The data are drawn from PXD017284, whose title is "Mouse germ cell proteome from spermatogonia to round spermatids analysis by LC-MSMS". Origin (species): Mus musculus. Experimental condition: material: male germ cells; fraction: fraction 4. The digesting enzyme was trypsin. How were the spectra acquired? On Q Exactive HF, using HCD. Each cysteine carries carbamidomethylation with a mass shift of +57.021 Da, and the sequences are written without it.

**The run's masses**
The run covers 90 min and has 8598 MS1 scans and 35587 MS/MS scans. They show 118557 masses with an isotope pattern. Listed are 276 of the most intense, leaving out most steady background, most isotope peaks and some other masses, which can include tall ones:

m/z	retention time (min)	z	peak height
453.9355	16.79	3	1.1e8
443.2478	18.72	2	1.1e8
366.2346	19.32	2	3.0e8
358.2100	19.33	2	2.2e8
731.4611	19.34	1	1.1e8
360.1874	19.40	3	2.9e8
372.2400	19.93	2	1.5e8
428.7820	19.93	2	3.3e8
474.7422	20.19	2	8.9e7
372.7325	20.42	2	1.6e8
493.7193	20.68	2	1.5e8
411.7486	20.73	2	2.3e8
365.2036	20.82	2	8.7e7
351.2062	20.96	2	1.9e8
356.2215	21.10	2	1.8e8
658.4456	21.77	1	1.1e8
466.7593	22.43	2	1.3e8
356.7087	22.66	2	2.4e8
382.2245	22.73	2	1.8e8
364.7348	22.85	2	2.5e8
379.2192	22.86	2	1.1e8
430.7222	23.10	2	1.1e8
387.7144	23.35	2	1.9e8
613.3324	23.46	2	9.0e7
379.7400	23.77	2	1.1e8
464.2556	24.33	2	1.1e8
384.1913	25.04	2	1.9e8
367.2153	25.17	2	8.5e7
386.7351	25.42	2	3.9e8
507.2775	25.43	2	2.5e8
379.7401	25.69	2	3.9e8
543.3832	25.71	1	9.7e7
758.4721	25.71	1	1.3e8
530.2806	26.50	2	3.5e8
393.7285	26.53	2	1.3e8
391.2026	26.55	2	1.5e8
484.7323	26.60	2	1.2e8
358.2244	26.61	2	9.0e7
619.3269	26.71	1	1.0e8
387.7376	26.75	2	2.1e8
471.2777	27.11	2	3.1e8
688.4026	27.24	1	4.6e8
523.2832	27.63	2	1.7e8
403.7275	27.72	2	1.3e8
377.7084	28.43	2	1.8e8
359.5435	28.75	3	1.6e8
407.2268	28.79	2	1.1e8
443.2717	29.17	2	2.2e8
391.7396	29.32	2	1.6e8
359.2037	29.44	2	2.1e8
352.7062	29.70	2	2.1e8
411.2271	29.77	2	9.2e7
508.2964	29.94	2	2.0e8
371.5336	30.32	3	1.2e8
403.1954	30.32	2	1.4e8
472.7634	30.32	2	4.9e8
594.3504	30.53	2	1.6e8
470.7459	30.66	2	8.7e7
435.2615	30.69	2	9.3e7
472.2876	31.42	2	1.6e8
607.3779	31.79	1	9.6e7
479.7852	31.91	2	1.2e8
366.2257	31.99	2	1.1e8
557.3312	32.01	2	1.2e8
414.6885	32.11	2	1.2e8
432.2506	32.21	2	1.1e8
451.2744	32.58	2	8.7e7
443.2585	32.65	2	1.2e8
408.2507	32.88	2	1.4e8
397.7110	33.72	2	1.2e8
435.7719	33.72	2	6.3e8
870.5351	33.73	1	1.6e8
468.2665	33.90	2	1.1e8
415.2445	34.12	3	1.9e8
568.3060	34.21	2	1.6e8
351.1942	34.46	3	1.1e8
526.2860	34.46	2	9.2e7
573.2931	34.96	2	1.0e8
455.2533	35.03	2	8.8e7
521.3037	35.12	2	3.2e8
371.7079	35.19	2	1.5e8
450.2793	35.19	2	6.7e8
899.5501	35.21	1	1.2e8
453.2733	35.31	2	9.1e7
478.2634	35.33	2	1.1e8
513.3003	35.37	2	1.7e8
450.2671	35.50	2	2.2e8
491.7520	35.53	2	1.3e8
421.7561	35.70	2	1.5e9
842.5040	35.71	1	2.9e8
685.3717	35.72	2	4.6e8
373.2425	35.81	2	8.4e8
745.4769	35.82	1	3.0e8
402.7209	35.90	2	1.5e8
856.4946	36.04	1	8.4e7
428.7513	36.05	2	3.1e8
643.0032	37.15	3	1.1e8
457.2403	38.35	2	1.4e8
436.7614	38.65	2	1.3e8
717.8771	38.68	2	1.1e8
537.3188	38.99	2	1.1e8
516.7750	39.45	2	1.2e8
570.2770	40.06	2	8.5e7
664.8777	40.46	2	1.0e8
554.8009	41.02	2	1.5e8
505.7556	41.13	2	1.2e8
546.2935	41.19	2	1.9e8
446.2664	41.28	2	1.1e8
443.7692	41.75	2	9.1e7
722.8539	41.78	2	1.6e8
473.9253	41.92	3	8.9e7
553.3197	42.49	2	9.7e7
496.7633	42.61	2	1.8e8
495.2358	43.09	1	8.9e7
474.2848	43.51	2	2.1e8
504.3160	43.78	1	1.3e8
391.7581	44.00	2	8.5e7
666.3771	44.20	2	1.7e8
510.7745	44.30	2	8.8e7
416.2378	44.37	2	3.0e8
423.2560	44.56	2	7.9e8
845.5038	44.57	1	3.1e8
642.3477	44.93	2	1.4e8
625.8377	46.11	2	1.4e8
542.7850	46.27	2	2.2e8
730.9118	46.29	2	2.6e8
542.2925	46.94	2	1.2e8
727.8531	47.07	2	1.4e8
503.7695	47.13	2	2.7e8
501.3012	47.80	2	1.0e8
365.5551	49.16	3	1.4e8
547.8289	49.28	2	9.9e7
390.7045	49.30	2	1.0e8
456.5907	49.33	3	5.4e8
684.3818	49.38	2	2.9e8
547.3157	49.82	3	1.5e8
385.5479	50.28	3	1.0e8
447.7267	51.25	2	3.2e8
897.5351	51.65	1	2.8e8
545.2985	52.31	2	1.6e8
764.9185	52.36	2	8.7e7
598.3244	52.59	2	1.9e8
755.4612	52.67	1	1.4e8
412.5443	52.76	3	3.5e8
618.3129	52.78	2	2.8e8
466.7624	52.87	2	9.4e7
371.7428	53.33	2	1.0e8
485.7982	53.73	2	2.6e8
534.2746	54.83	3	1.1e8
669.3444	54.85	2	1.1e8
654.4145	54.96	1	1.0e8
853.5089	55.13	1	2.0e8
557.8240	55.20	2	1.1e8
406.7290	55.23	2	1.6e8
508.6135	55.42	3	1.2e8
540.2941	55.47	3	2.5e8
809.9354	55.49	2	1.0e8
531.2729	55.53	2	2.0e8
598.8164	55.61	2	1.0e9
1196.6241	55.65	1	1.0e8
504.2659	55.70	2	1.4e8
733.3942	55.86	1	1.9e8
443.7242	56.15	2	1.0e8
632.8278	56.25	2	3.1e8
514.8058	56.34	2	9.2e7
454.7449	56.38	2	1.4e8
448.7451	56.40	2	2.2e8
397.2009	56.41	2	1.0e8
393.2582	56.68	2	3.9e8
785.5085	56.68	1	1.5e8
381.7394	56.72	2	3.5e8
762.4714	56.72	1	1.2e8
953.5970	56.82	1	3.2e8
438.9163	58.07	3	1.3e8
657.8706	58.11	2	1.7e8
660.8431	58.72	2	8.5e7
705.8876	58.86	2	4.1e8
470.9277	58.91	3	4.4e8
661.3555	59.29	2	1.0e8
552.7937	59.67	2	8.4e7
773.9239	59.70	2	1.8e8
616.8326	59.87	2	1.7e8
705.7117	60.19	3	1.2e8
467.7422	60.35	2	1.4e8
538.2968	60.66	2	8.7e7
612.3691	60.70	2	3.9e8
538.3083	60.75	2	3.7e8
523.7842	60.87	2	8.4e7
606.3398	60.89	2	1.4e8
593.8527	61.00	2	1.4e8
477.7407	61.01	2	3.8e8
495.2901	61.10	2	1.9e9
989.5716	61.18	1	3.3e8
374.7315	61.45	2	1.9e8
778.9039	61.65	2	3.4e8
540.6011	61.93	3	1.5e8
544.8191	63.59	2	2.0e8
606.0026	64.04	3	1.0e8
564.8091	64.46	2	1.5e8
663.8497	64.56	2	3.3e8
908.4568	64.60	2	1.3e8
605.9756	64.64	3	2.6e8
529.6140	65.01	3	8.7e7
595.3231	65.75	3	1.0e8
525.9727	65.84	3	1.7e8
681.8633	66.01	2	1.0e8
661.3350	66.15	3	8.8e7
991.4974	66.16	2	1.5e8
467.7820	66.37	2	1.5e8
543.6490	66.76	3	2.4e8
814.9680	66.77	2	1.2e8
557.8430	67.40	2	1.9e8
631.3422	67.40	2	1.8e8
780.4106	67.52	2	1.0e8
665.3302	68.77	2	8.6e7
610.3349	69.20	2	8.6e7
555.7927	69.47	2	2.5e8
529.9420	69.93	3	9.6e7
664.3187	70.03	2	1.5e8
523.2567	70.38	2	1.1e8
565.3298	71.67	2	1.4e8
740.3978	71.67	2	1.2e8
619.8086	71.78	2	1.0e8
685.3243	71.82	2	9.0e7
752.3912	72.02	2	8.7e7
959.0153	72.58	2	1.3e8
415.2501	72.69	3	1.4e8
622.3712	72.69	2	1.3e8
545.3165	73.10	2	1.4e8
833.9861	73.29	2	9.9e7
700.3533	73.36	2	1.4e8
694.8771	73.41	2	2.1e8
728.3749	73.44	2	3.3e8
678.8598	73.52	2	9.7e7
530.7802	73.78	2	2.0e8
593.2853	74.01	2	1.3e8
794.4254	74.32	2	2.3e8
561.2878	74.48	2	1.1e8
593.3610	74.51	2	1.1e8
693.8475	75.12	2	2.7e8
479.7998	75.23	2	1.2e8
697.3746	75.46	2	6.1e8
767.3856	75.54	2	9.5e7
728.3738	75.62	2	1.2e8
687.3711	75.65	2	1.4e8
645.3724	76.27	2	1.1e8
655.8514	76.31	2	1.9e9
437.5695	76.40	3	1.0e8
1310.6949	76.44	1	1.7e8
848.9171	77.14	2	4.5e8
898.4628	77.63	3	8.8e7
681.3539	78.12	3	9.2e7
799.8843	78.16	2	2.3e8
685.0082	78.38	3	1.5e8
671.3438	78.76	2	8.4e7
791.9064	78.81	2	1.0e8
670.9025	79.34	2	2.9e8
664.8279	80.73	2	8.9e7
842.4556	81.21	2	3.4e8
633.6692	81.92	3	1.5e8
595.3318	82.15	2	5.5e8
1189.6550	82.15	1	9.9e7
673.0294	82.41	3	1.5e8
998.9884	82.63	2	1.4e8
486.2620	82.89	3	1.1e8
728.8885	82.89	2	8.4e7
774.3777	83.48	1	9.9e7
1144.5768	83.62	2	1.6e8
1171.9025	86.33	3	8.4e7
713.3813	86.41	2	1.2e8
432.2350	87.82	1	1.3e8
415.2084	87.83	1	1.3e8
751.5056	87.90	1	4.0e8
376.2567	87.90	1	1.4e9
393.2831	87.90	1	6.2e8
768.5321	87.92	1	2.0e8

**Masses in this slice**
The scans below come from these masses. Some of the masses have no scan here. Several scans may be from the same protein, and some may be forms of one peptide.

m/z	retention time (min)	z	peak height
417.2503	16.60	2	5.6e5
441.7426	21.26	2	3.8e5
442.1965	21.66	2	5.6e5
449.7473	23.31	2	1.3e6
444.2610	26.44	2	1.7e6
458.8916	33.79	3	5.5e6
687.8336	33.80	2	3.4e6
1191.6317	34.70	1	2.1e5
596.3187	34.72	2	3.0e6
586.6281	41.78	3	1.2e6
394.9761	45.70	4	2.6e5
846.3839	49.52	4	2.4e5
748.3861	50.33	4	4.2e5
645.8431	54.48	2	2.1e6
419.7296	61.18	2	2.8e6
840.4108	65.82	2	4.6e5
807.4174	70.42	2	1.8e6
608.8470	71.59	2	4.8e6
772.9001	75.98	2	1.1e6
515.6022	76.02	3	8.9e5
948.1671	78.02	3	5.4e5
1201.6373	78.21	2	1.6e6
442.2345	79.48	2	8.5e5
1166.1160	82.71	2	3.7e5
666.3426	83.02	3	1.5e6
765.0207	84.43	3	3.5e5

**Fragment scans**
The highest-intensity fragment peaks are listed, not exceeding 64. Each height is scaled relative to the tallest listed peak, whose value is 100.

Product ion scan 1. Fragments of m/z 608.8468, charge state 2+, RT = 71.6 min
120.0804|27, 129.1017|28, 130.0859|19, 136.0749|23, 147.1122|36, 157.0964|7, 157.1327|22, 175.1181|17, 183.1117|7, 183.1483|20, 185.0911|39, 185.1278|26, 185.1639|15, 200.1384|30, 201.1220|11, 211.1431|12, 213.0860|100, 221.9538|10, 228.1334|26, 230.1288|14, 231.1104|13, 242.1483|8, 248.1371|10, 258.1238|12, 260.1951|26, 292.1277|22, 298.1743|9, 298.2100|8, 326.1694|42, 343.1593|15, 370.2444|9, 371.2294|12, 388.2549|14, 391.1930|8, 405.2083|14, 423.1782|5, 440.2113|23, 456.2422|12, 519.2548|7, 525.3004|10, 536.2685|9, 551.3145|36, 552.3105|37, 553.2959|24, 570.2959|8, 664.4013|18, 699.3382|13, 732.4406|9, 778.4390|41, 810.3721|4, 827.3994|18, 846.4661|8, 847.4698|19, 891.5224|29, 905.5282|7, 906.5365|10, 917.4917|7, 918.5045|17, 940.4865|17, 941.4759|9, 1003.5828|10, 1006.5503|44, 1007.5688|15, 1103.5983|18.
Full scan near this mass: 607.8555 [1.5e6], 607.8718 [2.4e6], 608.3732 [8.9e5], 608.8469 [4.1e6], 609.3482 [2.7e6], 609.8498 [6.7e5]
Peak annotations:
| m/z | ion |
|---|---|
| 147.1122 | y1 |
| 260.1951 | y2 |
| 388.2549 | y3 |
| 551.3145 | y4 |
| 664.4013 | y5 |
| 778.4390 | y6 |
| 891.5224 | y7 |
| 1006.5503 | y8 |
| 1103.5983 | y9 |
| 552.3105 | y9++ |
| 211.1431 | b2 |
| 326.1694 | b3 |
| 553.2959 | b5 |
| 129.1017 | y1-H2O |
| 130.0859 | y1-NH3 |
| 370.2444 | y3-H2O |
| 371.2294 | y3-NH3 |
| 536.2685 | b5-NH3 |
| 940.4865 | b8-NH3 |
| 183.1483 | a2 |
| 298.1743 | a3 |
| 525.3004 | a5 |
| 185.0911 | internal PD-CO |
| 200.1384 | internal IN-CO |
| 213.0860 | internal PD |
| 228.1334 | internal IN |
| 242.1483 | internal QL |
| 292.1277 | internal YQ |
| 343.1593 | internal DIN |
| 391.1930 | internal NIY |
| 405.2083 | internal IYQ |
| 440.2113 | internal PDIN |
| 456.2422 | internal DINI |
| 519.2548 | internal NIYQ |
| 136.0749 | Y immonium |
Putative peptide: LPDINIYQLK
Assignment confidence: 99%

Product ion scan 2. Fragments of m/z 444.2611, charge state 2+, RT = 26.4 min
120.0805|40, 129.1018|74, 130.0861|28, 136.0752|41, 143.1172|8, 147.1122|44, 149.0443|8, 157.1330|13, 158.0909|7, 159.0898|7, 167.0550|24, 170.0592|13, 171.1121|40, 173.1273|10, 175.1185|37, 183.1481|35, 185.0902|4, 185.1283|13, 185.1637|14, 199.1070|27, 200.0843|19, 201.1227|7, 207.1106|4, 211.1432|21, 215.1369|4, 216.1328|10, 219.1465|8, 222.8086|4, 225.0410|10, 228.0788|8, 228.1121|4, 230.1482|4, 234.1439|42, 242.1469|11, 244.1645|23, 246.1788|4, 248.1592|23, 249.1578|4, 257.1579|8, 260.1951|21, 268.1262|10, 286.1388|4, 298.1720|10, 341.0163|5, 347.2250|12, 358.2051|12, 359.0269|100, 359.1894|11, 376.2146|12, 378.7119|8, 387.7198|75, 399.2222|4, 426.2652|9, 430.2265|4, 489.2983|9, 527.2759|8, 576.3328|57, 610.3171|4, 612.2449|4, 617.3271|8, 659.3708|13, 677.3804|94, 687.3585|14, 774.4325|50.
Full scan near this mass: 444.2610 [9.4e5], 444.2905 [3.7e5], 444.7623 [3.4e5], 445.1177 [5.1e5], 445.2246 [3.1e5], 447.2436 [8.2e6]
Peak annotations:
| m/z | ion |
|---|---|
| 147.1122 | y1 |
| 248.1592 | y2 |
| 376.2146 | y3 |
| 489.2983 | y4 |
| 576.3328 | y5 |
| 677.3804 | y6 |
| 774.4325 | y7 |
| 387.7198 | y7++ |
| 211.1432 | b2 |
| 399.2222 | b4 |
| 129.1018 | y1-H2O |
| 130.0861 | y1-NH3 |
| 230.1482 | y2-H2O |
| 358.2051 | y3-H2O |
| 359.1894 | y3-NH3 |
| 659.3708 | y6-H2O |
| 378.7119 | y7-H2O++ |
| 183.1481 | a2 |
| 268.1262 | internal PTS-H2O |
| 286.1388 | internal PTS |
| 430.2265 | internal TSLQ |
Putative peptide: IPTSLQTK
Assignment confidence: 99%

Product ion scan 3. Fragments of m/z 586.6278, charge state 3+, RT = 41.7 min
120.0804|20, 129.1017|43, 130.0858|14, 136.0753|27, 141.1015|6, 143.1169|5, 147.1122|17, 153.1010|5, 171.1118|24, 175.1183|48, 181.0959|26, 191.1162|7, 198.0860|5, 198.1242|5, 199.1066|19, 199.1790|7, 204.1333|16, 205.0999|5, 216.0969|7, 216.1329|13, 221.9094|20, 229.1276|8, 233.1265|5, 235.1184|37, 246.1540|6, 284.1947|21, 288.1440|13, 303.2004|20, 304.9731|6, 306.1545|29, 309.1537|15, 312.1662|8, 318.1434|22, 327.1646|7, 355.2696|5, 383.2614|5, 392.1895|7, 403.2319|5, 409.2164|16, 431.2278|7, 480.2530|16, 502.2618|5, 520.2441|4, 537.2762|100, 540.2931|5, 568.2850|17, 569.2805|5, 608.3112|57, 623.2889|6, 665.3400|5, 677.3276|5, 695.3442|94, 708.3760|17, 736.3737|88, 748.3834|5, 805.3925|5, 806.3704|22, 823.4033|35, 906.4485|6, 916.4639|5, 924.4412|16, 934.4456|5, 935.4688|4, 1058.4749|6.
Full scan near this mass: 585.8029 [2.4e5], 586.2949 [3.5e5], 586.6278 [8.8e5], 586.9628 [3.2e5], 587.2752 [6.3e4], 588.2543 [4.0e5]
Peak annotations:
| m/z | ion |
|---|---|
| 175.1183 | y1 |
| 246.1540 | y2 |
| 409.2164 | y3 |
| 480.2530 | y4 |
| 537.2762 | y5 |
| 608.3112 | y6 |
| 695.3442 | y7 |
| 823.4033 | y8 |
| 924.4412 | y9 |
| 306.1545 | b3 |
| 623.2889 | b6 |
| 736.3737 | b7 |
| 229.1276 | y2-NH3 |
| 392.1895 | y3-NH3 |
| 520.2441 | y5-NH3 |
| 677.3276 | y7-H2O |
| 805.3925 | y8-H2O |
| 806.3704 | y8-NH3 |
| 288.1440 | b3-H2O |
| 916.4639 | b9-H2O |
| 141.1015 | a2 |
| 708.3760 | a7 |
| 143.1169 | internal GL-CO |
| 171.1118 | internal GL |
| 181.0959 | internal PT-H2O |
| 198.0860 | internal QS-H2O |
| 199.1066 | internal PT |
| 216.0969 | internal QS |
| 235.1184 | internal PH |
| 309.1537 | internal PTQ-H2O |
| 318.1434 | internal PYG |
| 327.1646 | internal PTQ |
| 431.2278 | internal PYGL |
| 665.3400 | internal PHPYGL |
| 136.0753 | Y immonium |
Putative peptide: APHPYGLPTQSAGAYAR isolated at M+1
Assignment confidence: 99%

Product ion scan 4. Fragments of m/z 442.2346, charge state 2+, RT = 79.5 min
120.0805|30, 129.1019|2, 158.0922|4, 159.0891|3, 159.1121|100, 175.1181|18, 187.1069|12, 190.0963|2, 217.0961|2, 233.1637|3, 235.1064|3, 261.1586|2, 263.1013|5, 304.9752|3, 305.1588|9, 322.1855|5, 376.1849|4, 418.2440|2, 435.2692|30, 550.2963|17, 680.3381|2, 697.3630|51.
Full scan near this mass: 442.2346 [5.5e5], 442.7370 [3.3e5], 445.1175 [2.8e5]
Peak annotations:
| m/z | ion |
|---|---|
| 175.1181 | y1 |
| 322.1855 | y2 |
| 435.2692 | y3 |
| 550.2963 | y4 |
| 697.3630 | y5 |
| 187.1069 | b2 |
| 158.0922 | y1-NH3 |
| 305.1588 | y2-NH3 |
| 418.2440 | y3-NH3 |
| 680.3381 | y5-NH3 |
| 159.1121 | a2 |
| 233.1637 | internal LF-CO |
| 235.1064 | internal FD-CO |
| 261.1586 | internal LF |
| 263.1013 | internal FD |
| 376.1849 | internal FDL |
| 120.0805 | F immonium |
Putative peptide: SVFDLFR
Assignment confidence: 99%

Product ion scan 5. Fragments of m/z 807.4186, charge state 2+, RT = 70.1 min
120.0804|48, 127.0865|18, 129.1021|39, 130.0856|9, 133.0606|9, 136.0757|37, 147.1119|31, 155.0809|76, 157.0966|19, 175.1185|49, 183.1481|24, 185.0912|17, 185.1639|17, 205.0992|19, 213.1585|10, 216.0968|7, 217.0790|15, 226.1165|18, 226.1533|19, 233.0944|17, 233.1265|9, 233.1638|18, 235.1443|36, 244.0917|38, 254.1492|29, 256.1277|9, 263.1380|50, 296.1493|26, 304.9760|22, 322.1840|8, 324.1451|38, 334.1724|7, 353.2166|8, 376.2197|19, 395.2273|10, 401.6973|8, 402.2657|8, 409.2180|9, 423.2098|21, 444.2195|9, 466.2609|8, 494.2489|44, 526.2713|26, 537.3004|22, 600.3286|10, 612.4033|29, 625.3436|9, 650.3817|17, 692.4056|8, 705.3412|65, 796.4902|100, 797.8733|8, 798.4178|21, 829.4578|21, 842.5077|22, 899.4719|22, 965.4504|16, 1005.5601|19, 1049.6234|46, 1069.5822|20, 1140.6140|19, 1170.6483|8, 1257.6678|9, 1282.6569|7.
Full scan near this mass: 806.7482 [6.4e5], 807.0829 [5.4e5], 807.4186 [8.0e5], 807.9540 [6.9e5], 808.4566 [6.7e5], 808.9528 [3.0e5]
Peak annotations:
| m/z | ion |
|---|---|
| 175.1185 | y1 |
| 322.1840 | y2 |
| 409.2180 | y3 |
| 692.4056 | y6 |
| 829.4578 | y7 |
| 1257.6678 | y11 |
| 244.0917 | b2 |
| 216.0968 | a2 |
| 798.4178 | precursor-H2O++ |
| 120.0804 | F immonium |
Putative peptide: DQLSQNVHALVSFR
Assignment confidence: 99%
Probably co-isolated: HWVAPGGPYSSETPGVPSPIAALK, 3+, precursor 806.75. Ions: y1 147.1119, b2 324.1451, b3 423.2098, b4 494.2489, y6 612.4033, b7 705.3412, y8 796.4902

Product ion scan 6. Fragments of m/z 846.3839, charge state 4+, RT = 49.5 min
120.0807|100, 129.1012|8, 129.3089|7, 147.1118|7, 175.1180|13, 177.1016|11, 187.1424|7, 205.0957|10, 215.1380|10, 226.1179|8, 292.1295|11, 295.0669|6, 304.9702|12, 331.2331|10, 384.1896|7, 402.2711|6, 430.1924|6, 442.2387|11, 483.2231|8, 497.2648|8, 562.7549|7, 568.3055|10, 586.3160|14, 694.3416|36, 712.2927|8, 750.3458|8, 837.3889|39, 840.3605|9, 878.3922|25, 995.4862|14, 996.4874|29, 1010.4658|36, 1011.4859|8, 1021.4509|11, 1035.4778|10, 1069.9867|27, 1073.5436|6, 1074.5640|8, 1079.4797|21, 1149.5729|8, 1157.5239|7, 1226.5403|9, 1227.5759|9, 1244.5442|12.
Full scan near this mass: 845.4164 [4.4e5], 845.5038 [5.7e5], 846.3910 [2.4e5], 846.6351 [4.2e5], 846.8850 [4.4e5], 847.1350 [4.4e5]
Peak annotations:
| m/z | ion |
|---|---|
| 175.1180 | y1 |
| 750.3458 | y6 |
| 837.3889 | y7 |
| 483.2231 | y8++ |
| 1079.4797 | y9 |
| 1226.5403 | y10 |
| 878.3922 | y15++ |
| 1021.4509 | y18++ |
| 1069.9867 | y19++ |
| 205.0957 | b2 |
| 292.1295 | b3 |
| 712.2927 | b7 |
| 840.3605 | b8 |
| 1010.4658 | b10 |
| 1157.5239 | b11 |
| 1244.5442 | b12 |
| 177.1016 | a2 |
| 226.1179 | internal QP |
| 120.0807 | F immonium |
Putative peptide: FGSPHADQLGFSPSAQPHGHTFNQSSSSQWR
Assignment confidence: 99%

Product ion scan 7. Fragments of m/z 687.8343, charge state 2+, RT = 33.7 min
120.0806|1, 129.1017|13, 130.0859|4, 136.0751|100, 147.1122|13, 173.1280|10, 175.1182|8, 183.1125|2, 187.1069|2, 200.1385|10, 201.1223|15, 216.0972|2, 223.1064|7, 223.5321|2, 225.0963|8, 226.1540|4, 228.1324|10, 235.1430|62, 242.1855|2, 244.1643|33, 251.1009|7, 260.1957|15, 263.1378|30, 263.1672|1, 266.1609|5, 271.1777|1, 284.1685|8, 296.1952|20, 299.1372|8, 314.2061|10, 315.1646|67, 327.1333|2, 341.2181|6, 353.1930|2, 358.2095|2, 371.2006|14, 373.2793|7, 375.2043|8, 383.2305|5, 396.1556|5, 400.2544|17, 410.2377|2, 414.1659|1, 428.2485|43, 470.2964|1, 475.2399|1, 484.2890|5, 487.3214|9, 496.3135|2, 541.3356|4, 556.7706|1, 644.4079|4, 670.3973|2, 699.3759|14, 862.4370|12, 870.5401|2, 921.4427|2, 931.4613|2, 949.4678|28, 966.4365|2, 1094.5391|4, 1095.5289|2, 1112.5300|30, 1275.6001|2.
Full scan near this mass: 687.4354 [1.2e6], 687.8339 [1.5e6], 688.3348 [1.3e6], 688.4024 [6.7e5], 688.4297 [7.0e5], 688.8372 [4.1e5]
Peak annotations:
| m/z | ion |
|---|---|
| 147.1122 | y1 |
| 284.1685 | y2 |
| 371.2006 | y3 |
| 484.2890 | y4 |
| 699.3759 | y6 |
| 862.4370 | y7 |
| 949.4678 | y8 |
| 475.2399 | y8++ |
| 1112.5300 | y9 |
| 556.7706 | y9++ |
| 1275.6001 | y10 |
| 263.1378 | b2 |
| 129.1017 | y1-H2O |
| 130.0859 | y1-NH3 |
| 266.1609 | y2-H2O |
| 353.1930 | y3-H2O |
| 931.4613 | y8-H2O |
| 235.1430 | a2 |
| 173.1280 | internal IS-CO |
| 183.1125 | internal IS-H2O |
| 201.1223 | internal IS |
| 216.0972 | internal SQ |
| 223.1064 | internal YS-CO |
| 225.0963 | internal SH |
| 251.1009 | internal YS |
| 299.1372 | internal YY-CO |
| 327.1333 | internal YY |
| 396.1556 | internal YYS-H2O |
| 414.1659 | internal YYS |
| 136.0751 | Y immonium |
Putative peptide: VYYSYSQISHK
Assignment confidence: 99%

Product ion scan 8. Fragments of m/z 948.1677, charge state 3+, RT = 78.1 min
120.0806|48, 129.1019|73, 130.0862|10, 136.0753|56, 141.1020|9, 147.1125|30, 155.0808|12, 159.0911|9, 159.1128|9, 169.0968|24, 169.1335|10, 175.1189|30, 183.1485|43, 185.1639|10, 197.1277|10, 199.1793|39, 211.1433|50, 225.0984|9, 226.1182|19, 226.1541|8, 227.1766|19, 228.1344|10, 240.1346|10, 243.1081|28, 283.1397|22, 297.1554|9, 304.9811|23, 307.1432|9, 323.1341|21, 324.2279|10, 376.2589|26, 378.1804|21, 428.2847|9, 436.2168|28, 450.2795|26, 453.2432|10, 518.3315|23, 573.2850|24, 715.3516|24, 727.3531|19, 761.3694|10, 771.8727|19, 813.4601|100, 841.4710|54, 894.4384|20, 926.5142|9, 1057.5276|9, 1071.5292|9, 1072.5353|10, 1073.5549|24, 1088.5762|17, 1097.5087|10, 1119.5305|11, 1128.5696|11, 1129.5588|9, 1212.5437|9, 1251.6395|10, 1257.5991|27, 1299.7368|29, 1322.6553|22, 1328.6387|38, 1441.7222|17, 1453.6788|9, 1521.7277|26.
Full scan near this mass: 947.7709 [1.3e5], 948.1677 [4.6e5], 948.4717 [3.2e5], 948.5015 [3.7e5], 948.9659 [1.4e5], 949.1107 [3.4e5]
Peak annotations:
| m/z | ion |
|---|---|
| 175.1189 | y1 |
| 813.4601 | y7 |
| 1299.7368 | y11 |
| 226.1541 | b2 |
| 715.3516 | b11++ |
| 771.8727 | b12++ |
| 169.0968 | b3-H2O++ |
| 436.2168 | b7-NH3++ |
| 324.2279 | internal LPL |
| 120.0806 | F immonium |
| 136.0753 | Y immonium |
Putative peptide: KPEKEEFFHQELPLYIPPPIFSR isolated at M+1
Assignment confidence: 35%

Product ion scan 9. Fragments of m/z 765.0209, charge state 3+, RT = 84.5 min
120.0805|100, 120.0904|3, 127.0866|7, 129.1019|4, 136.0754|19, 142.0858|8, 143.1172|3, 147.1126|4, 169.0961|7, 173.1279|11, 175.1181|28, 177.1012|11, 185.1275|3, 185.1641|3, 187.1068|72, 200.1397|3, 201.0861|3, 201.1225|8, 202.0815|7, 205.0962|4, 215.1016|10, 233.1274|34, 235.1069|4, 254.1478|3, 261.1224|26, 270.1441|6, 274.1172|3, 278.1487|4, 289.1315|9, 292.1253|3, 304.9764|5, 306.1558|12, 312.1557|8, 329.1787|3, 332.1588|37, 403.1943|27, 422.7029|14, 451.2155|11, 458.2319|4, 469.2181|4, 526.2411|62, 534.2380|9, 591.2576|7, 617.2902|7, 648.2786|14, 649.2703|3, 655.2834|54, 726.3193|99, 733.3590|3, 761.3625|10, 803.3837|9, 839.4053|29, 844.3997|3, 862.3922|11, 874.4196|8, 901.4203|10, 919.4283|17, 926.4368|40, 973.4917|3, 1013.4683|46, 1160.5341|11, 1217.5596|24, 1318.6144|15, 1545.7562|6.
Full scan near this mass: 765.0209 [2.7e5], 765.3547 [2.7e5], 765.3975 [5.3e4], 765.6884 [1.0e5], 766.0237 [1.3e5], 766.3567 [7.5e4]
Peak annotations:
| m/z | ion |
|---|---|
| 175.1181 | y1 |
| 306.1558 | y2 |
| 469.2181 | y3 |
| 526.2411 | y4 |
| 655.2834 | y5 |
| 726.3193 | y6 |
| 839.4053 | y7 |
| 926.4368 | y8 |
| 1013.4683 | y9 |
| 1160.5341 | y10 |
| 1217.5596 | y11 |
| 1318.6144 | y12 |
| 215.1016 | b2 |
| 312.1557 | b3 |
| 617.2902 | b6 |
| 289.1315 | y2-NH3 |
| 901.4203 | y18-NH3++ |
| 187.1068 | a2 |
| 173.1279 | internal SL-CO |
| 177.1012 | internal GF-CO |
| 185.1275 | internal LA |
| 201.0861 | internal AE |
| 201.1225 | internal SL |
| 205.0962 | internal GF |
| 233.1274 | internal PY-CO |
| 235.1069 | internal YA |
| 261.1224 | internal PY |
| 274.1172 | internal GFS-H2O |
| 292.1253 | internal GFS |
| 329.1787 | internal GGLT |
| 332.1588 | internal PYA |
| 403.1943 | internal PYAA |
| 534.2380 | internal PYAAM |
| 591.2576 | internal PYAAMG |
| 120.0805 | F immonium |
| 136.0754 | Y immonium |
Putative peptide: DVPYAAMGGLTGFSSLAEGYMR
Assignment confidence: 99%

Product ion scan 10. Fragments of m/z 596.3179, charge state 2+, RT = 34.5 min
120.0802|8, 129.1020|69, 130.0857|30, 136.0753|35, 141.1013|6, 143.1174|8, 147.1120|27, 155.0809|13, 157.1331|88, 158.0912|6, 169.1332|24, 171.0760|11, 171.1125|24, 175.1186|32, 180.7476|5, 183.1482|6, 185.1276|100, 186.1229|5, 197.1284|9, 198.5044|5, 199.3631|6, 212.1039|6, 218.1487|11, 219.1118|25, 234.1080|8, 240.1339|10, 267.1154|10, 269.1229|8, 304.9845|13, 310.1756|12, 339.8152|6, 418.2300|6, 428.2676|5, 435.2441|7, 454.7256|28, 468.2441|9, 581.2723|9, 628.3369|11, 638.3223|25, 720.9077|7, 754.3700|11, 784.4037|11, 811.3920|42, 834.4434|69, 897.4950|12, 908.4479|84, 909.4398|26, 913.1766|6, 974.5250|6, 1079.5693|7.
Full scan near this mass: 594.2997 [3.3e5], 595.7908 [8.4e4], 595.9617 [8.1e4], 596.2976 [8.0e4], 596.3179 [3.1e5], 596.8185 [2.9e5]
Peak annotations:
| m/z | ion |
|---|---|
| 147.1120 | y1 |
| 310.1756 | y2 |
| 468.2441 | y4 |
| 754.3700 | y8 |
| 811.3920 | y9 |
| 908.4479 | y10 |
| 454.7256 | y10++ |
| 185.1276 | b2 |
| 129.1020 | y1-H2O |
| 130.0857 | y1-NH3 |
| 157.1331 | a2 |
| 155.0809 | internal PG |
| 169.1332 | internal VP-CO |
| 197.1284 | internal VP |
| 136.0753 | Y immonium |
Putative peptide: ALVPGSGAAGTYK
Assignment confidence: 99%

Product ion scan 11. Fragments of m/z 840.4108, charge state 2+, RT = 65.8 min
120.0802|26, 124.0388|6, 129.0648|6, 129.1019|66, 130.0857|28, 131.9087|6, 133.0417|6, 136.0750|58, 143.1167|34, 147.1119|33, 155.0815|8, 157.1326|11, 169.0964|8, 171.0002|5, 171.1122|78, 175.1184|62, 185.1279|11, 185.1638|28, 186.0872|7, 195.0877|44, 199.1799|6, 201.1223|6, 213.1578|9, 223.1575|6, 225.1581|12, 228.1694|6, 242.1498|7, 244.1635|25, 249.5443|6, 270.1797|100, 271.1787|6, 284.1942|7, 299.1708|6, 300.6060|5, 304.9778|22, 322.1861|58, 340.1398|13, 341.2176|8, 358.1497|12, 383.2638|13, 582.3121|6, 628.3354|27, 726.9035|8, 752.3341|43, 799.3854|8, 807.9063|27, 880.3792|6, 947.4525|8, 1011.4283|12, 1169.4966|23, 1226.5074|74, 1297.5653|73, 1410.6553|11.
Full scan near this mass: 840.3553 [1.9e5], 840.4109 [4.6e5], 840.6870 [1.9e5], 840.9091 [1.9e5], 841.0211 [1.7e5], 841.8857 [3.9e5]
Peak annotations:
| m/z | ion |
|---|---|
| 175.1184 | y1 |
| 322.1861 | y2 |
| 752.3341 | y6 |
| 1011.4283 | y8 |
| 1169.4966 | y10 |
| 1226.5074 | y11 |
| 1297.5653 | y12 |
| 1410.6553 | y13 |
| 171.1122 | b2 |
| 270.1797 | b3 |
| 383.2638 | b4 |
| 143.1167 | a2 |
| 129.0648 | internal AG |
| 157.1326 | internal IA-CO |
| 185.1279 | internal IA |
| 185.1638 | internal VI-CO |
| 186.0872 | internal AGG |
| 213.1578 | internal VI |
| 242.1498 | internal IAG |
| 284.1942 | internal VIA |
| 299.1708 | internal IAGG |
| 341.2176 | internal VIAG |
| 120.0802 | F immonium |
Putative peptide: AVVIAGGTMQPMSDFR
Assignment confidence: 99%

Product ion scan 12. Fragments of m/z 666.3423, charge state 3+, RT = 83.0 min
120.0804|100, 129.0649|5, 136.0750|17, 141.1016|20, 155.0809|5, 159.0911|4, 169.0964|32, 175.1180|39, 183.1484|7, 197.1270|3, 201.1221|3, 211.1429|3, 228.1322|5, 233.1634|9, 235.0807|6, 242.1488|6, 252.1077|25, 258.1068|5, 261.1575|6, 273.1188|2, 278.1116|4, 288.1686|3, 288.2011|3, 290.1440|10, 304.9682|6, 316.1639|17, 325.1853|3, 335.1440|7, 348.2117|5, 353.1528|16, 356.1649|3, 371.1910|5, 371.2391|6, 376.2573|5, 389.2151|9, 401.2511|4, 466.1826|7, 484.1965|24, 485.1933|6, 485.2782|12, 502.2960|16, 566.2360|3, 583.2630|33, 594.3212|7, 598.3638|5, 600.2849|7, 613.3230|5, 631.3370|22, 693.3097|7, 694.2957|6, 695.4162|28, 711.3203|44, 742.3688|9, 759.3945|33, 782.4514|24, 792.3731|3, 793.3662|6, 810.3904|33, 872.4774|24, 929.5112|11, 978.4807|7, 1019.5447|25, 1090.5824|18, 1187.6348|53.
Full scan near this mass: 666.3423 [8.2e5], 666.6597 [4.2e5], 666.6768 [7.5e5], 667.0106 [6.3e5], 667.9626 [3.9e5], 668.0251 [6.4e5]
Peak annotations:
| m/z | ion |
|---|---|
| 175.1180 | y1 |
| 290.1440 | y2 |
| 389.2151 | y3 |
| 502.2960 | y4 |
| 631.3370 | y5 |
| 759.3945 | y6 |
| 872.4774 | y7 |
| 1019.5447 | y8 |
| 1090.5824 | y9 |
| 1187.6348 | y10 |
| 594.3212 | y10++ |
| 252.1077 | b2 |
| 353.1528 | b3 |
| 484.1965 | b4 |
| 583.2630 | b5 |
| 711.3203 | b6 |
| 356.1649 | b6++ |
| 810.3904 | b7 |
| 978.4807 | b9 |
| 273.1188 | y2-NH3 |
| 613.3230 | y5-H2O |
| 742.3688 | y6-NH3 |
| 235.0807 | b2-NH3 |
| 335.1440 | b3-H2O |
| 466.1826 | b4-H2O |
| 566.2360 | b5-NH3 |
| 693.3097 | b6-H2O |
| 694.2957 | b6-NH3 |
| 792.3731 | b7-H2O |
| 793.3662 | b7-NH3 |
| 141.1016 | internal PA-CO |
| 169.0964 | internal PA |
| 197.1270 | internal VP |
| 228.1322 | internal VQ |
| 233.1634 | internal FL-CO |
| 242.1488 | internal LQ |
| 258.1068 | internal QE |
| 261.1575 | internal FL |
| 316.1639 | internal PAF |
| 325.1853 | internal QVP |
| 371.1910 | internal LQE |
| 120.0804 | F immonium |
Putative peptide: NHTMVQVPAFLQELVDR
Assignment confidence: 99%
Probably co-isolated: ATENDIYNFFSPLNPVR, 3+, precursor 666.33. Ions: y3 371.2391, y4 485.2782, y5 598.3638, y6 695.4162, y7 782.4514, y8 929.5112

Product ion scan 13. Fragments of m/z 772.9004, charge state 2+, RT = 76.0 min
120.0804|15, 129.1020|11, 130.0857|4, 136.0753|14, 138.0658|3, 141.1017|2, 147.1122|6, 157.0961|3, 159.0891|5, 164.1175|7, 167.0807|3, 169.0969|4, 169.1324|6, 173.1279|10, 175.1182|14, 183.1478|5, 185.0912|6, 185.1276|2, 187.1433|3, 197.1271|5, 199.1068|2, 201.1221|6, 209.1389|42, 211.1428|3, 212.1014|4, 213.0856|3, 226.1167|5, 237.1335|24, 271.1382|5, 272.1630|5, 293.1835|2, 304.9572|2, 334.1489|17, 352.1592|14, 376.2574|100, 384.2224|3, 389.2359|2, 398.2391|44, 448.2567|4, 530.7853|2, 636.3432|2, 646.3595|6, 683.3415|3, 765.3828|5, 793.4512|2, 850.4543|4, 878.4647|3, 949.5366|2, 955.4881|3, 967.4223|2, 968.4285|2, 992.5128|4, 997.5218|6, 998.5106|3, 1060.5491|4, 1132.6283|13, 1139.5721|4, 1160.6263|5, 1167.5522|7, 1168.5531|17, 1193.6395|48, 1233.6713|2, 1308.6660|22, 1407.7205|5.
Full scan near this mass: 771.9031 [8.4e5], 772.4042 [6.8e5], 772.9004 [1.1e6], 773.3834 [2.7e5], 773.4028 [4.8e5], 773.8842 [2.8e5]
Peak annotations:
| m/z | ion |
|---|---|
| 175.1182 | y1 |
| 646.3595 | y5 |
| 850.4543 | y7 |
| 997.5218 | y8 |
| 1193.6395 | y10 |
| 1308.6660 | y11 |
| 237.1335 | b2 |
| 352.1592 | b3 |
| 334.1489 | b3-H2O |
| 209.1389 | a2 |
| 120.0804 | F immonium |
Putative peptide: HVDPVFGFPQFVR
Assignment confidence: 99%

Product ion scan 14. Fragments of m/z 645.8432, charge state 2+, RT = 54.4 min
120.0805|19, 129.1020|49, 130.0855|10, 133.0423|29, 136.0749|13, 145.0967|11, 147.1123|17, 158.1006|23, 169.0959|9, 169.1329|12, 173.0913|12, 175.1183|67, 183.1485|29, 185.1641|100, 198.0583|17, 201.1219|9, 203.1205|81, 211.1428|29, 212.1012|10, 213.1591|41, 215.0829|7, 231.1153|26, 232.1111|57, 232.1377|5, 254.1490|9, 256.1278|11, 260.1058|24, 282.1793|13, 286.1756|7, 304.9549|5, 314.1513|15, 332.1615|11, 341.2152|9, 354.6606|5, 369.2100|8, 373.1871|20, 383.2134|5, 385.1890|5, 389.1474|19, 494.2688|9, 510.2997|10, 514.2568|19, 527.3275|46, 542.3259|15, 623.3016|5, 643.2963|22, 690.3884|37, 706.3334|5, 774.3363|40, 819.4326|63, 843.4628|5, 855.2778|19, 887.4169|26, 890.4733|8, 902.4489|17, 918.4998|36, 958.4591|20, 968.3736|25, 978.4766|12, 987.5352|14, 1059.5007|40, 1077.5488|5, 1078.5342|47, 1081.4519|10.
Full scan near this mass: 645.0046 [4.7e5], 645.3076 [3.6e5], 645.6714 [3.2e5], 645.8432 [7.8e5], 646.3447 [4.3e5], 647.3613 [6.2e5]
Peak annotations:
| m/z | ion |
|---|---|
| 175.1183 | y1 |
| 527.3275 | y5 |
| 690.3884 | y6 |
| 819.4326 | y7 |
| 918.4998 | y8 |
| 1078.5342 | y9 |
| 213.1591 | b2 |
| 373.1871 | b3 |
| 510.2997 | y5-NH3 |
| 185.1641 | a2 |
| 254.1490 | internal PGV |
| 389.1474 | internal CVE |
| 133.0423 | C(cam) immonium |
| 136.0749 | Y immonium |
Putative peptide: LVCVEYPGVVR
Assignment confidence: 99%

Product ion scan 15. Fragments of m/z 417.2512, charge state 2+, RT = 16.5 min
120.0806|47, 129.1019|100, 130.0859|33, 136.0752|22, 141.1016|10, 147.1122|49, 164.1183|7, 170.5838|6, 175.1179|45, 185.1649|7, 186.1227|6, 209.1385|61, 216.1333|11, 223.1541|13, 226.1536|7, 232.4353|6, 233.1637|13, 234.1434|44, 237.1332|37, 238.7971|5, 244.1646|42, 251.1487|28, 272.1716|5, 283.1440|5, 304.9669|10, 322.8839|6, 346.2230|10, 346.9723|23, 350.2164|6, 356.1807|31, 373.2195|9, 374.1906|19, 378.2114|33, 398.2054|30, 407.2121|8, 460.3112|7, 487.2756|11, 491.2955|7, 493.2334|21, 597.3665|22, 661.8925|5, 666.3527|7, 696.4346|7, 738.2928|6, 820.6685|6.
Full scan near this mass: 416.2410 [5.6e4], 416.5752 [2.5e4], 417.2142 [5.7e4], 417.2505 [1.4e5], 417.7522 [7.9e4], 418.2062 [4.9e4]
Peak annotations:
| m/z | ion |
|---|---|
| 147.1122 | y1 |
| 234.1434 | y2 |
| 460.3112 | y4 |
| 597.3665 | y5 |
| 696.4346 | y6 |
| 237.1332 | b2 |
| 374.1906 | b3 |
| 487.2756 | b4 |
| 129.1019 | y1-H2O |
| 130.0859 | y1-NH3 |
| 216.1333 | y2-H2O |
| 356.1807 | b3-H2O |
| 209.1385 | a2 |
| 350.2164 | internal VHL |
Putative peptide: HVHLLSK
Assignment confidence: 99%

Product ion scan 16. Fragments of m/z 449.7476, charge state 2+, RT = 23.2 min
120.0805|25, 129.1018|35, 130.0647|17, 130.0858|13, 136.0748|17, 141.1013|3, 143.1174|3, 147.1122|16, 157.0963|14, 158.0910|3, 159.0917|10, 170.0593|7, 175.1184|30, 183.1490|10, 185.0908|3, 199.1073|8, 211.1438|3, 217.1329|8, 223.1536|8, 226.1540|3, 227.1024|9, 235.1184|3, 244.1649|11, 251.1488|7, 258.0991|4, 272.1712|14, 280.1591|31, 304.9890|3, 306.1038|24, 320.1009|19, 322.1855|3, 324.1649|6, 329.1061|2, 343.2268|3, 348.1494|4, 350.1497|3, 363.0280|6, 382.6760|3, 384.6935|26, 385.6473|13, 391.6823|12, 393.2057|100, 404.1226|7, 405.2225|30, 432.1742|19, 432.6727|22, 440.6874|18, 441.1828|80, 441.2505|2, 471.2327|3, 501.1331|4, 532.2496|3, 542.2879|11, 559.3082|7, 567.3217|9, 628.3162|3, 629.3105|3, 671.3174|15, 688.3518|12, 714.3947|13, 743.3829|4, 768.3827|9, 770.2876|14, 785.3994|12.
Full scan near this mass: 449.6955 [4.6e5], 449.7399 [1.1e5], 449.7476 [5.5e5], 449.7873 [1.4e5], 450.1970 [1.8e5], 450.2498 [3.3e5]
Peak annotations:
| m/z | ion |
|---|---|
| 175.1184 | y1 |
| 272.1712 | y2 |
| 559.3082 | y4 |
| 280.1591 | y4++ |
| 688.3518 | y5 |
| 785.3994 | y6 |
| 393.2057 | y6++ |
| 211.1438 | b2 |
| 471.2327 | b4 |
| 158.0910 | y1-NH3 |
| 542.2879 | y4-NH3 |
| 671.3174 | y5-NH3 |
| 768.3827 | y6-NH3 |
| 384.6935 | y6-NH3++ |
| 183.1490 | a2 |
Putative peptide: LPEMRPR
Assignment confidence: 99%

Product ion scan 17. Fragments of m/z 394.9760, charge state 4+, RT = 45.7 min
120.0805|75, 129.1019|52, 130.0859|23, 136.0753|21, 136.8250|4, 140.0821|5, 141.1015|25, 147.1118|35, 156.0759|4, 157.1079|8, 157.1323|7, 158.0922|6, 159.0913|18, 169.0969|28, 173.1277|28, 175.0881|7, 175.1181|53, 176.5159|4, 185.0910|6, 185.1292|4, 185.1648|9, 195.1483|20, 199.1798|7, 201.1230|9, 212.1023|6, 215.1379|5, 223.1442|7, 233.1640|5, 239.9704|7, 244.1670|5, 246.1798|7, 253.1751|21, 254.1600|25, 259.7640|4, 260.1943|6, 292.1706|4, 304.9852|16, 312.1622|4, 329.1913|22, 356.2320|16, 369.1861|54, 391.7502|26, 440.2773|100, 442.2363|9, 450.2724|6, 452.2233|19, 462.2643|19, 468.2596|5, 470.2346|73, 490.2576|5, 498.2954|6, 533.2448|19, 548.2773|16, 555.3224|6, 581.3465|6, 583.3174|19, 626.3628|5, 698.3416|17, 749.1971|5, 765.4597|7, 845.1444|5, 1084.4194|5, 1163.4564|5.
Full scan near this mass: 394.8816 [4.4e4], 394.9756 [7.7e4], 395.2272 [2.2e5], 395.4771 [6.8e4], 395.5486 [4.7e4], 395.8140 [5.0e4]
Peak annotations:
| m/z | ion |
|---|---|
| 175.1181 | y1 |
| 329.1913 | y3 |
| 356.2320 | y6++ |
| 391.7502 | y7++ |
| 440.2773 | y8++ |
| 254.1600 | b2 |
| 369.1861 | b3 |
| 470.2346 | b4 |
| 583.3174 | b5 |
| 698.3416 | b6 |
| 490.2576 | b9++ |
| 468.2596 | b13+++ |
| 157.1079 | y1-H2O |
| 158.0922 | y1-NH3 |
| 312.1622 | y3-NH3 |
| 581.3465 | y5-NH3 |
| 452.2233 | b4-H2O |
| 442.2363 | a4 |
| 555.3224 | a5 |
| 141.1015 | internal PA-CO |
| 157.1323 | internal AL-CO |
| 169.0969 | internal PA |
| 185.1292 | internal AL |
| 215.1379 | internal TL |
Putative peptide: RPDTLDPALLRPGR
Assignment confidence: 99%

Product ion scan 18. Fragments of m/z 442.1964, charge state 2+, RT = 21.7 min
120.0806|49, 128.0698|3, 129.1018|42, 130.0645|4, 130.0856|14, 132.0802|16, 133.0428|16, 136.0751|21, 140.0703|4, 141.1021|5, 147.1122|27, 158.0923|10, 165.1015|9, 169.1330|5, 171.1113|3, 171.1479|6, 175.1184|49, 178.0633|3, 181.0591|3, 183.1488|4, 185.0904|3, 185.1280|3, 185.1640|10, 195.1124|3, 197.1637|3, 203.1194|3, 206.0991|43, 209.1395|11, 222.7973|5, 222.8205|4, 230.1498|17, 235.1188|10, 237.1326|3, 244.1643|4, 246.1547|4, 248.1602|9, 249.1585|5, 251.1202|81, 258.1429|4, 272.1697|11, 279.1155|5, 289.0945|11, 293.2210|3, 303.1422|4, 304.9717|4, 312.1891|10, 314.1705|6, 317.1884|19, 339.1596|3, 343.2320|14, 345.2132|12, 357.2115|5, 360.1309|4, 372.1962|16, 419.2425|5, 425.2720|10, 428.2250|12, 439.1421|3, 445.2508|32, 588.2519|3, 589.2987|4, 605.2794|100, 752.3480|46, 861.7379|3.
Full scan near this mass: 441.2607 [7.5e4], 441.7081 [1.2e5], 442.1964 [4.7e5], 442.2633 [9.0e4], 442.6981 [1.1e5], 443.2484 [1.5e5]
Peak annotations:
| m/z | ion |
|---|---|
| 175.1184 | y1 |
| 246.1547 | y2 |
| 317.1884 | y3 |
| 445.2508 | y4 |
| 605.2794 | y5 |
| 303.1422 | y5++ |
| 752.3480 | y6 |
| 279.1155 | b2 |
| 439.1421 | b3 |
| 158.0923 | y1-NH3 |
| 428.2250 | y4-NH3 |
| 588.2519 | y5-NH3 |
| 251.1202 | a2 |
| 289.0945 | internal CQ |
| 360.1309 | internal CQA |
| 120.0806 | F immonium |
| 133.0428 | C(cam) immonium |
Putative peptide: MFCQAAR
Assignment confidence: 99%

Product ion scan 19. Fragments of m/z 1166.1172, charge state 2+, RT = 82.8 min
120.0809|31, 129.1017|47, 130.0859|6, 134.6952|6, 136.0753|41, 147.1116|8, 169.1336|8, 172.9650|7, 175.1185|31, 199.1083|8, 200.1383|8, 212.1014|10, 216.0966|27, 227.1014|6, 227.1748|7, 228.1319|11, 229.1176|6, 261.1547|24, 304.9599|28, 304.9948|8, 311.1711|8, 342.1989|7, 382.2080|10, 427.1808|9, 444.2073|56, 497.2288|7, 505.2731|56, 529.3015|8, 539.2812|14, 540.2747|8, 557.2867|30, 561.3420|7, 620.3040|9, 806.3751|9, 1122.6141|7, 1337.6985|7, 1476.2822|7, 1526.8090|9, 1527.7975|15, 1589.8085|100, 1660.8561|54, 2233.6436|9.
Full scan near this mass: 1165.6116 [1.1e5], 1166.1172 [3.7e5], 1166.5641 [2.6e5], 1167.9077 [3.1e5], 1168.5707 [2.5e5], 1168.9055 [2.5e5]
Peak annotations:
| m/z | ion |
|---|---|
| 175.1185 | y1 |
| 1122.6141 | y9 |
| 1589.8085 | y14 |
| 1660.8561 | y15 |
| 216.0966 | b2 |
| 444.2073 | b4 |
| 557.2867 | b5 |
| 311.1711 | b3-H2O |
| 427.1808 | b4-NH3 |
| 539.2812 | b5-H2O |
| 200.1383 | internal VQ-CO |
| 227.1748 | internal LI |
| 228.1319 | internal VQ |
| 229.1176 | internal LD |
| 342.1989 | internal LDL |
Putative peptide: NTLDLIAPSPADVQHWVQGLR isolated at M+1
Assignment confidence: 90%

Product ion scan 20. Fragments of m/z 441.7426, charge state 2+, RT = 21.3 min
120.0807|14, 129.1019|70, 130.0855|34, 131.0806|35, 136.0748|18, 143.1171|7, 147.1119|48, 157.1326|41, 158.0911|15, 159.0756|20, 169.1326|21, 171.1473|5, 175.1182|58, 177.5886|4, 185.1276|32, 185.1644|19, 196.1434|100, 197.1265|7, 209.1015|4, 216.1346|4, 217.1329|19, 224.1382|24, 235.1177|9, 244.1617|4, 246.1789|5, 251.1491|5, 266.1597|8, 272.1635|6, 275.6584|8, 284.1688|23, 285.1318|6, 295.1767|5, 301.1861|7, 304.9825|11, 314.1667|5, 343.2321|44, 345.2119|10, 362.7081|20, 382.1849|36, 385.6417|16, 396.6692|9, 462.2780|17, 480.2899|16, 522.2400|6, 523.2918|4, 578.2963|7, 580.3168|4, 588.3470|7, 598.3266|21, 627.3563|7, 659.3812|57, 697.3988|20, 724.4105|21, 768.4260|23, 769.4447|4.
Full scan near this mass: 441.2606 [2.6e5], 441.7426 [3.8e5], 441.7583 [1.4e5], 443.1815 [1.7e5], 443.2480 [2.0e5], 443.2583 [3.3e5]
Peak annotations:
| m/z | ion |
|---|---|
| 147.1119 | y1 |
| 246.1789 | y2 |
| 343.2321 | y3 |
| 480.2899 | y4 |
| 627.3563 | y5 |
| 724.4105 | y6 |
| 362.7081 | y6++ |
| 159.0756 | b2 |
| 129.1019 | y1-H2O |
| 130.0855 | y1-NH3 |
| 462.2780 | y4-H2O |
| 522.2400 | b5-H2O |
| 131.0806 | a2 |
| 382.1849 | internal PFH |
| 120.0807 | F immonium |
Putative peptide: GTPFHPVK
Assignment confidence: 99%

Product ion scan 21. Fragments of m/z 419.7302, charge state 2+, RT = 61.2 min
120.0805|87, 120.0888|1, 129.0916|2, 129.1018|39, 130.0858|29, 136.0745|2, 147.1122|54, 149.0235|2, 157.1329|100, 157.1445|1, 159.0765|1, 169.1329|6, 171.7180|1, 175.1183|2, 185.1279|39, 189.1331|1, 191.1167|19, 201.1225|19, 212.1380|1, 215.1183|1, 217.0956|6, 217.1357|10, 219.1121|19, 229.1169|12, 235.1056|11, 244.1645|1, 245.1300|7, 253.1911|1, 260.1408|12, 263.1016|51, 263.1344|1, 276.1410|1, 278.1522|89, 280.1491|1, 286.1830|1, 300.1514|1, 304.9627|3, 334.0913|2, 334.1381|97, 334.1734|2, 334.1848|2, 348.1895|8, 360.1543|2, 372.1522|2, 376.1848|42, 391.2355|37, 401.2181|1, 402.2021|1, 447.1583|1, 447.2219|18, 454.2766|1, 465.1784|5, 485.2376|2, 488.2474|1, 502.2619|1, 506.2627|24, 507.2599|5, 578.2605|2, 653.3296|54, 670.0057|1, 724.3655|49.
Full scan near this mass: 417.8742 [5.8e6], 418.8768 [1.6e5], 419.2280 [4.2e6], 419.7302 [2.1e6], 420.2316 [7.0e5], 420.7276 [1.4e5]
Peak annotations:
| m/z | ion |
|---|---|
| 147.1122 | y1 |
| 278.1522 | y2 |
| 391.2355 | y3 |
| 506.2627 | y4 |
| 653.3296 | y5 |
| 724.3655 | y6 |
| 185.1279 | b2 |
| 447.2219 | b4 |
| 129.1018 | y1-H2O |
| 130.0858 | y1-NH3 |
| 260.1408 | y2-H2O |
| 488.2474 | y4-H2O |
| 157.1329 | a2 |
| 191.1167 | internal AF-CO |
| 201.1225 | internal DI-CO |
| 217.1357 | internal IM-CO |
| 219.1121 | internal AF |
| 229.1169 | internal DI |
| 235.1056 | internal FD-CO |
| 245.1300 | internal IM |
| 263.1016 | internal FD |
| 334.1381 | internal AFD |
| 360.1543 | internal DIM |
| 376.1848 | internal FDI |
| 120.0805 | F immonium |
Putative peptide: LAFDIMK isolated at M+1
Assignment confidence: 99%

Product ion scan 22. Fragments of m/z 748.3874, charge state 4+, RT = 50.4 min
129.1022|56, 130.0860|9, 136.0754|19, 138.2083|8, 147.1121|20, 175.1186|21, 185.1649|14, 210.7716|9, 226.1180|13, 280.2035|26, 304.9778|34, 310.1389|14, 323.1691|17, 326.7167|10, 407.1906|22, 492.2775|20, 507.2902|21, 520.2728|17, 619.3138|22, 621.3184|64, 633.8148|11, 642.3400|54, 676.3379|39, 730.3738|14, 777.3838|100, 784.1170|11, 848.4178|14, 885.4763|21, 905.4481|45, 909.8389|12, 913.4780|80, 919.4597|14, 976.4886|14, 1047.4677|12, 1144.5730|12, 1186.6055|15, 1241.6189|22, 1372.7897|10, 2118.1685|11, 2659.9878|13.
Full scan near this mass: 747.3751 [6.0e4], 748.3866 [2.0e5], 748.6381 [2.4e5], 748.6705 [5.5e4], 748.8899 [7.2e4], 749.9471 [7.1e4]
Peak annotations: none
Putative peptide: no confident match

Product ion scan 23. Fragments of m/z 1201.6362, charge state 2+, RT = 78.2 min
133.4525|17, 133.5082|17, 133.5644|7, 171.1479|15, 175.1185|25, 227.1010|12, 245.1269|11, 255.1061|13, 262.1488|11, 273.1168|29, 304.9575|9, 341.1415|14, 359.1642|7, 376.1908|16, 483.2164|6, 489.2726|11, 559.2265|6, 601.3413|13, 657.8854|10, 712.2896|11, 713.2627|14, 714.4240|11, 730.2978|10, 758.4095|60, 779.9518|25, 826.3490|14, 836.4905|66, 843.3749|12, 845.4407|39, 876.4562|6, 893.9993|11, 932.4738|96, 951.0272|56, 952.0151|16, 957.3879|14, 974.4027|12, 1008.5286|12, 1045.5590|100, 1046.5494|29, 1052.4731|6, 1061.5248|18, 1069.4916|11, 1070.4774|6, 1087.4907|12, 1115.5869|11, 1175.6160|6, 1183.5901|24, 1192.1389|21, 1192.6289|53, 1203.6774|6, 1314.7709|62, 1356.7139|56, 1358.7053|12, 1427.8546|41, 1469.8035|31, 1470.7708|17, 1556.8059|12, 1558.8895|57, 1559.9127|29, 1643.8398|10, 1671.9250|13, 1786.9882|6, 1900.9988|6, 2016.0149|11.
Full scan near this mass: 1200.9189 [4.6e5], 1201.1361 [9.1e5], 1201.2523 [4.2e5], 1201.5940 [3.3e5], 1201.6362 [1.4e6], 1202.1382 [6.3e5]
Peak annotations: none
Putative peptide: no peptide assigned

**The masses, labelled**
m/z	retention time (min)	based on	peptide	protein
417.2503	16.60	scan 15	HVHLLSK	Plcd1
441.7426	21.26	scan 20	GTPFHPVK	Trmt2a
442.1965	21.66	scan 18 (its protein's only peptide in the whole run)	MFCQAAR	Trim41 (rests on one peptide)
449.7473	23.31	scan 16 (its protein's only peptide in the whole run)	LPEMRPR	Aar2 (rests on one peptide)
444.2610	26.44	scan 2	IPTSLQTK	Panx1
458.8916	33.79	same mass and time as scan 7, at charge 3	VYYSYSQISHK	Tfip11
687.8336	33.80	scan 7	VYYSYSQISHK	Tfip11
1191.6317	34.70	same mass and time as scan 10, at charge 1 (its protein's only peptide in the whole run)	ALVPGSGAAGTYK	Xrcc4 (rests on one peptide)
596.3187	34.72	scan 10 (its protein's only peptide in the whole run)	ALVPGSGAAGTYK	Xrcc4 (rests on one peptide)
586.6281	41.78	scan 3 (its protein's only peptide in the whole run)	APHPYGLPTQSAGAYAR isolated at M+1	Fos (rests on one peptide)
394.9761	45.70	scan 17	RPDTLDPALLRPGR	Psmc6
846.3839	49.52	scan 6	FGSPHADQLGFSPSAQPHGHTFNQSSSSQWR	Rbm7
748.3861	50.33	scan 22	not assigned	-
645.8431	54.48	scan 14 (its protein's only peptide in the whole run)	LVCVEYPGVVR	Gtf3c5 (rests on one peptide)
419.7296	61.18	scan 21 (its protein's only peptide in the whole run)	LAFDIMK isolated at M+1	Smyd3 (rests on one peptide)
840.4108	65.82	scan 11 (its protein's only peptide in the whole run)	AVVIAGGTMQPMSDFR	Ddx11 (rests on one peptide)
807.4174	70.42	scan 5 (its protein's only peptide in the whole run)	DQLSQNVHALVSFR	Sh2d5 (rests on one peptide)
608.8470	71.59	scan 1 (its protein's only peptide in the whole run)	LPDINIYQLK	Smyd3 (rests on one peptide)
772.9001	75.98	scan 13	HVDPVFGFPQFVR	Rnaseh2a
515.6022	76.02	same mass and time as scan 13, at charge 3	HVDPVFGFPQFVR	Rnaseh2a
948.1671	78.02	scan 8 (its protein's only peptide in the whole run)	KPEKEEFFHQELPLYIPPPIFSR isolated at M+1 (only a guess)	Gtf3c5, if the peptide is right (rests on one peptide)
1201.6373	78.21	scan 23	not assigned	-
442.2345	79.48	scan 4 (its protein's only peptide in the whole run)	SVFDLFR	Hax1 (rests on one peptide)
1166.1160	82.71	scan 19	NTLDLIAPSPADVQHWVQGLR isolated at M+1	Plcd1
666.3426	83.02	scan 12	NHTMVQVPAFLQELVDR	Usp48
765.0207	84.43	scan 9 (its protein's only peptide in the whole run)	DVPYAAMGGLTGFSSLAEGYMR	Fam221a (rests on one peptide)

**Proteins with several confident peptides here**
- Scans 1 and 21: 2 peptides of Histone-lysine N-methyltransferase SMYD3 (Smyd3, Q9CWR2). These scans cover residues 320-329 and 395-401 of its 428 residues.
- Scans 15 and 19: 2 peptides of 1-phosphatidylinositol 4,5-bisphosphate phosphodiesterase delta-1 (Plcd1, Q8R3B1). These scans cover residues 106-126 and 732-738 of its 756 residues.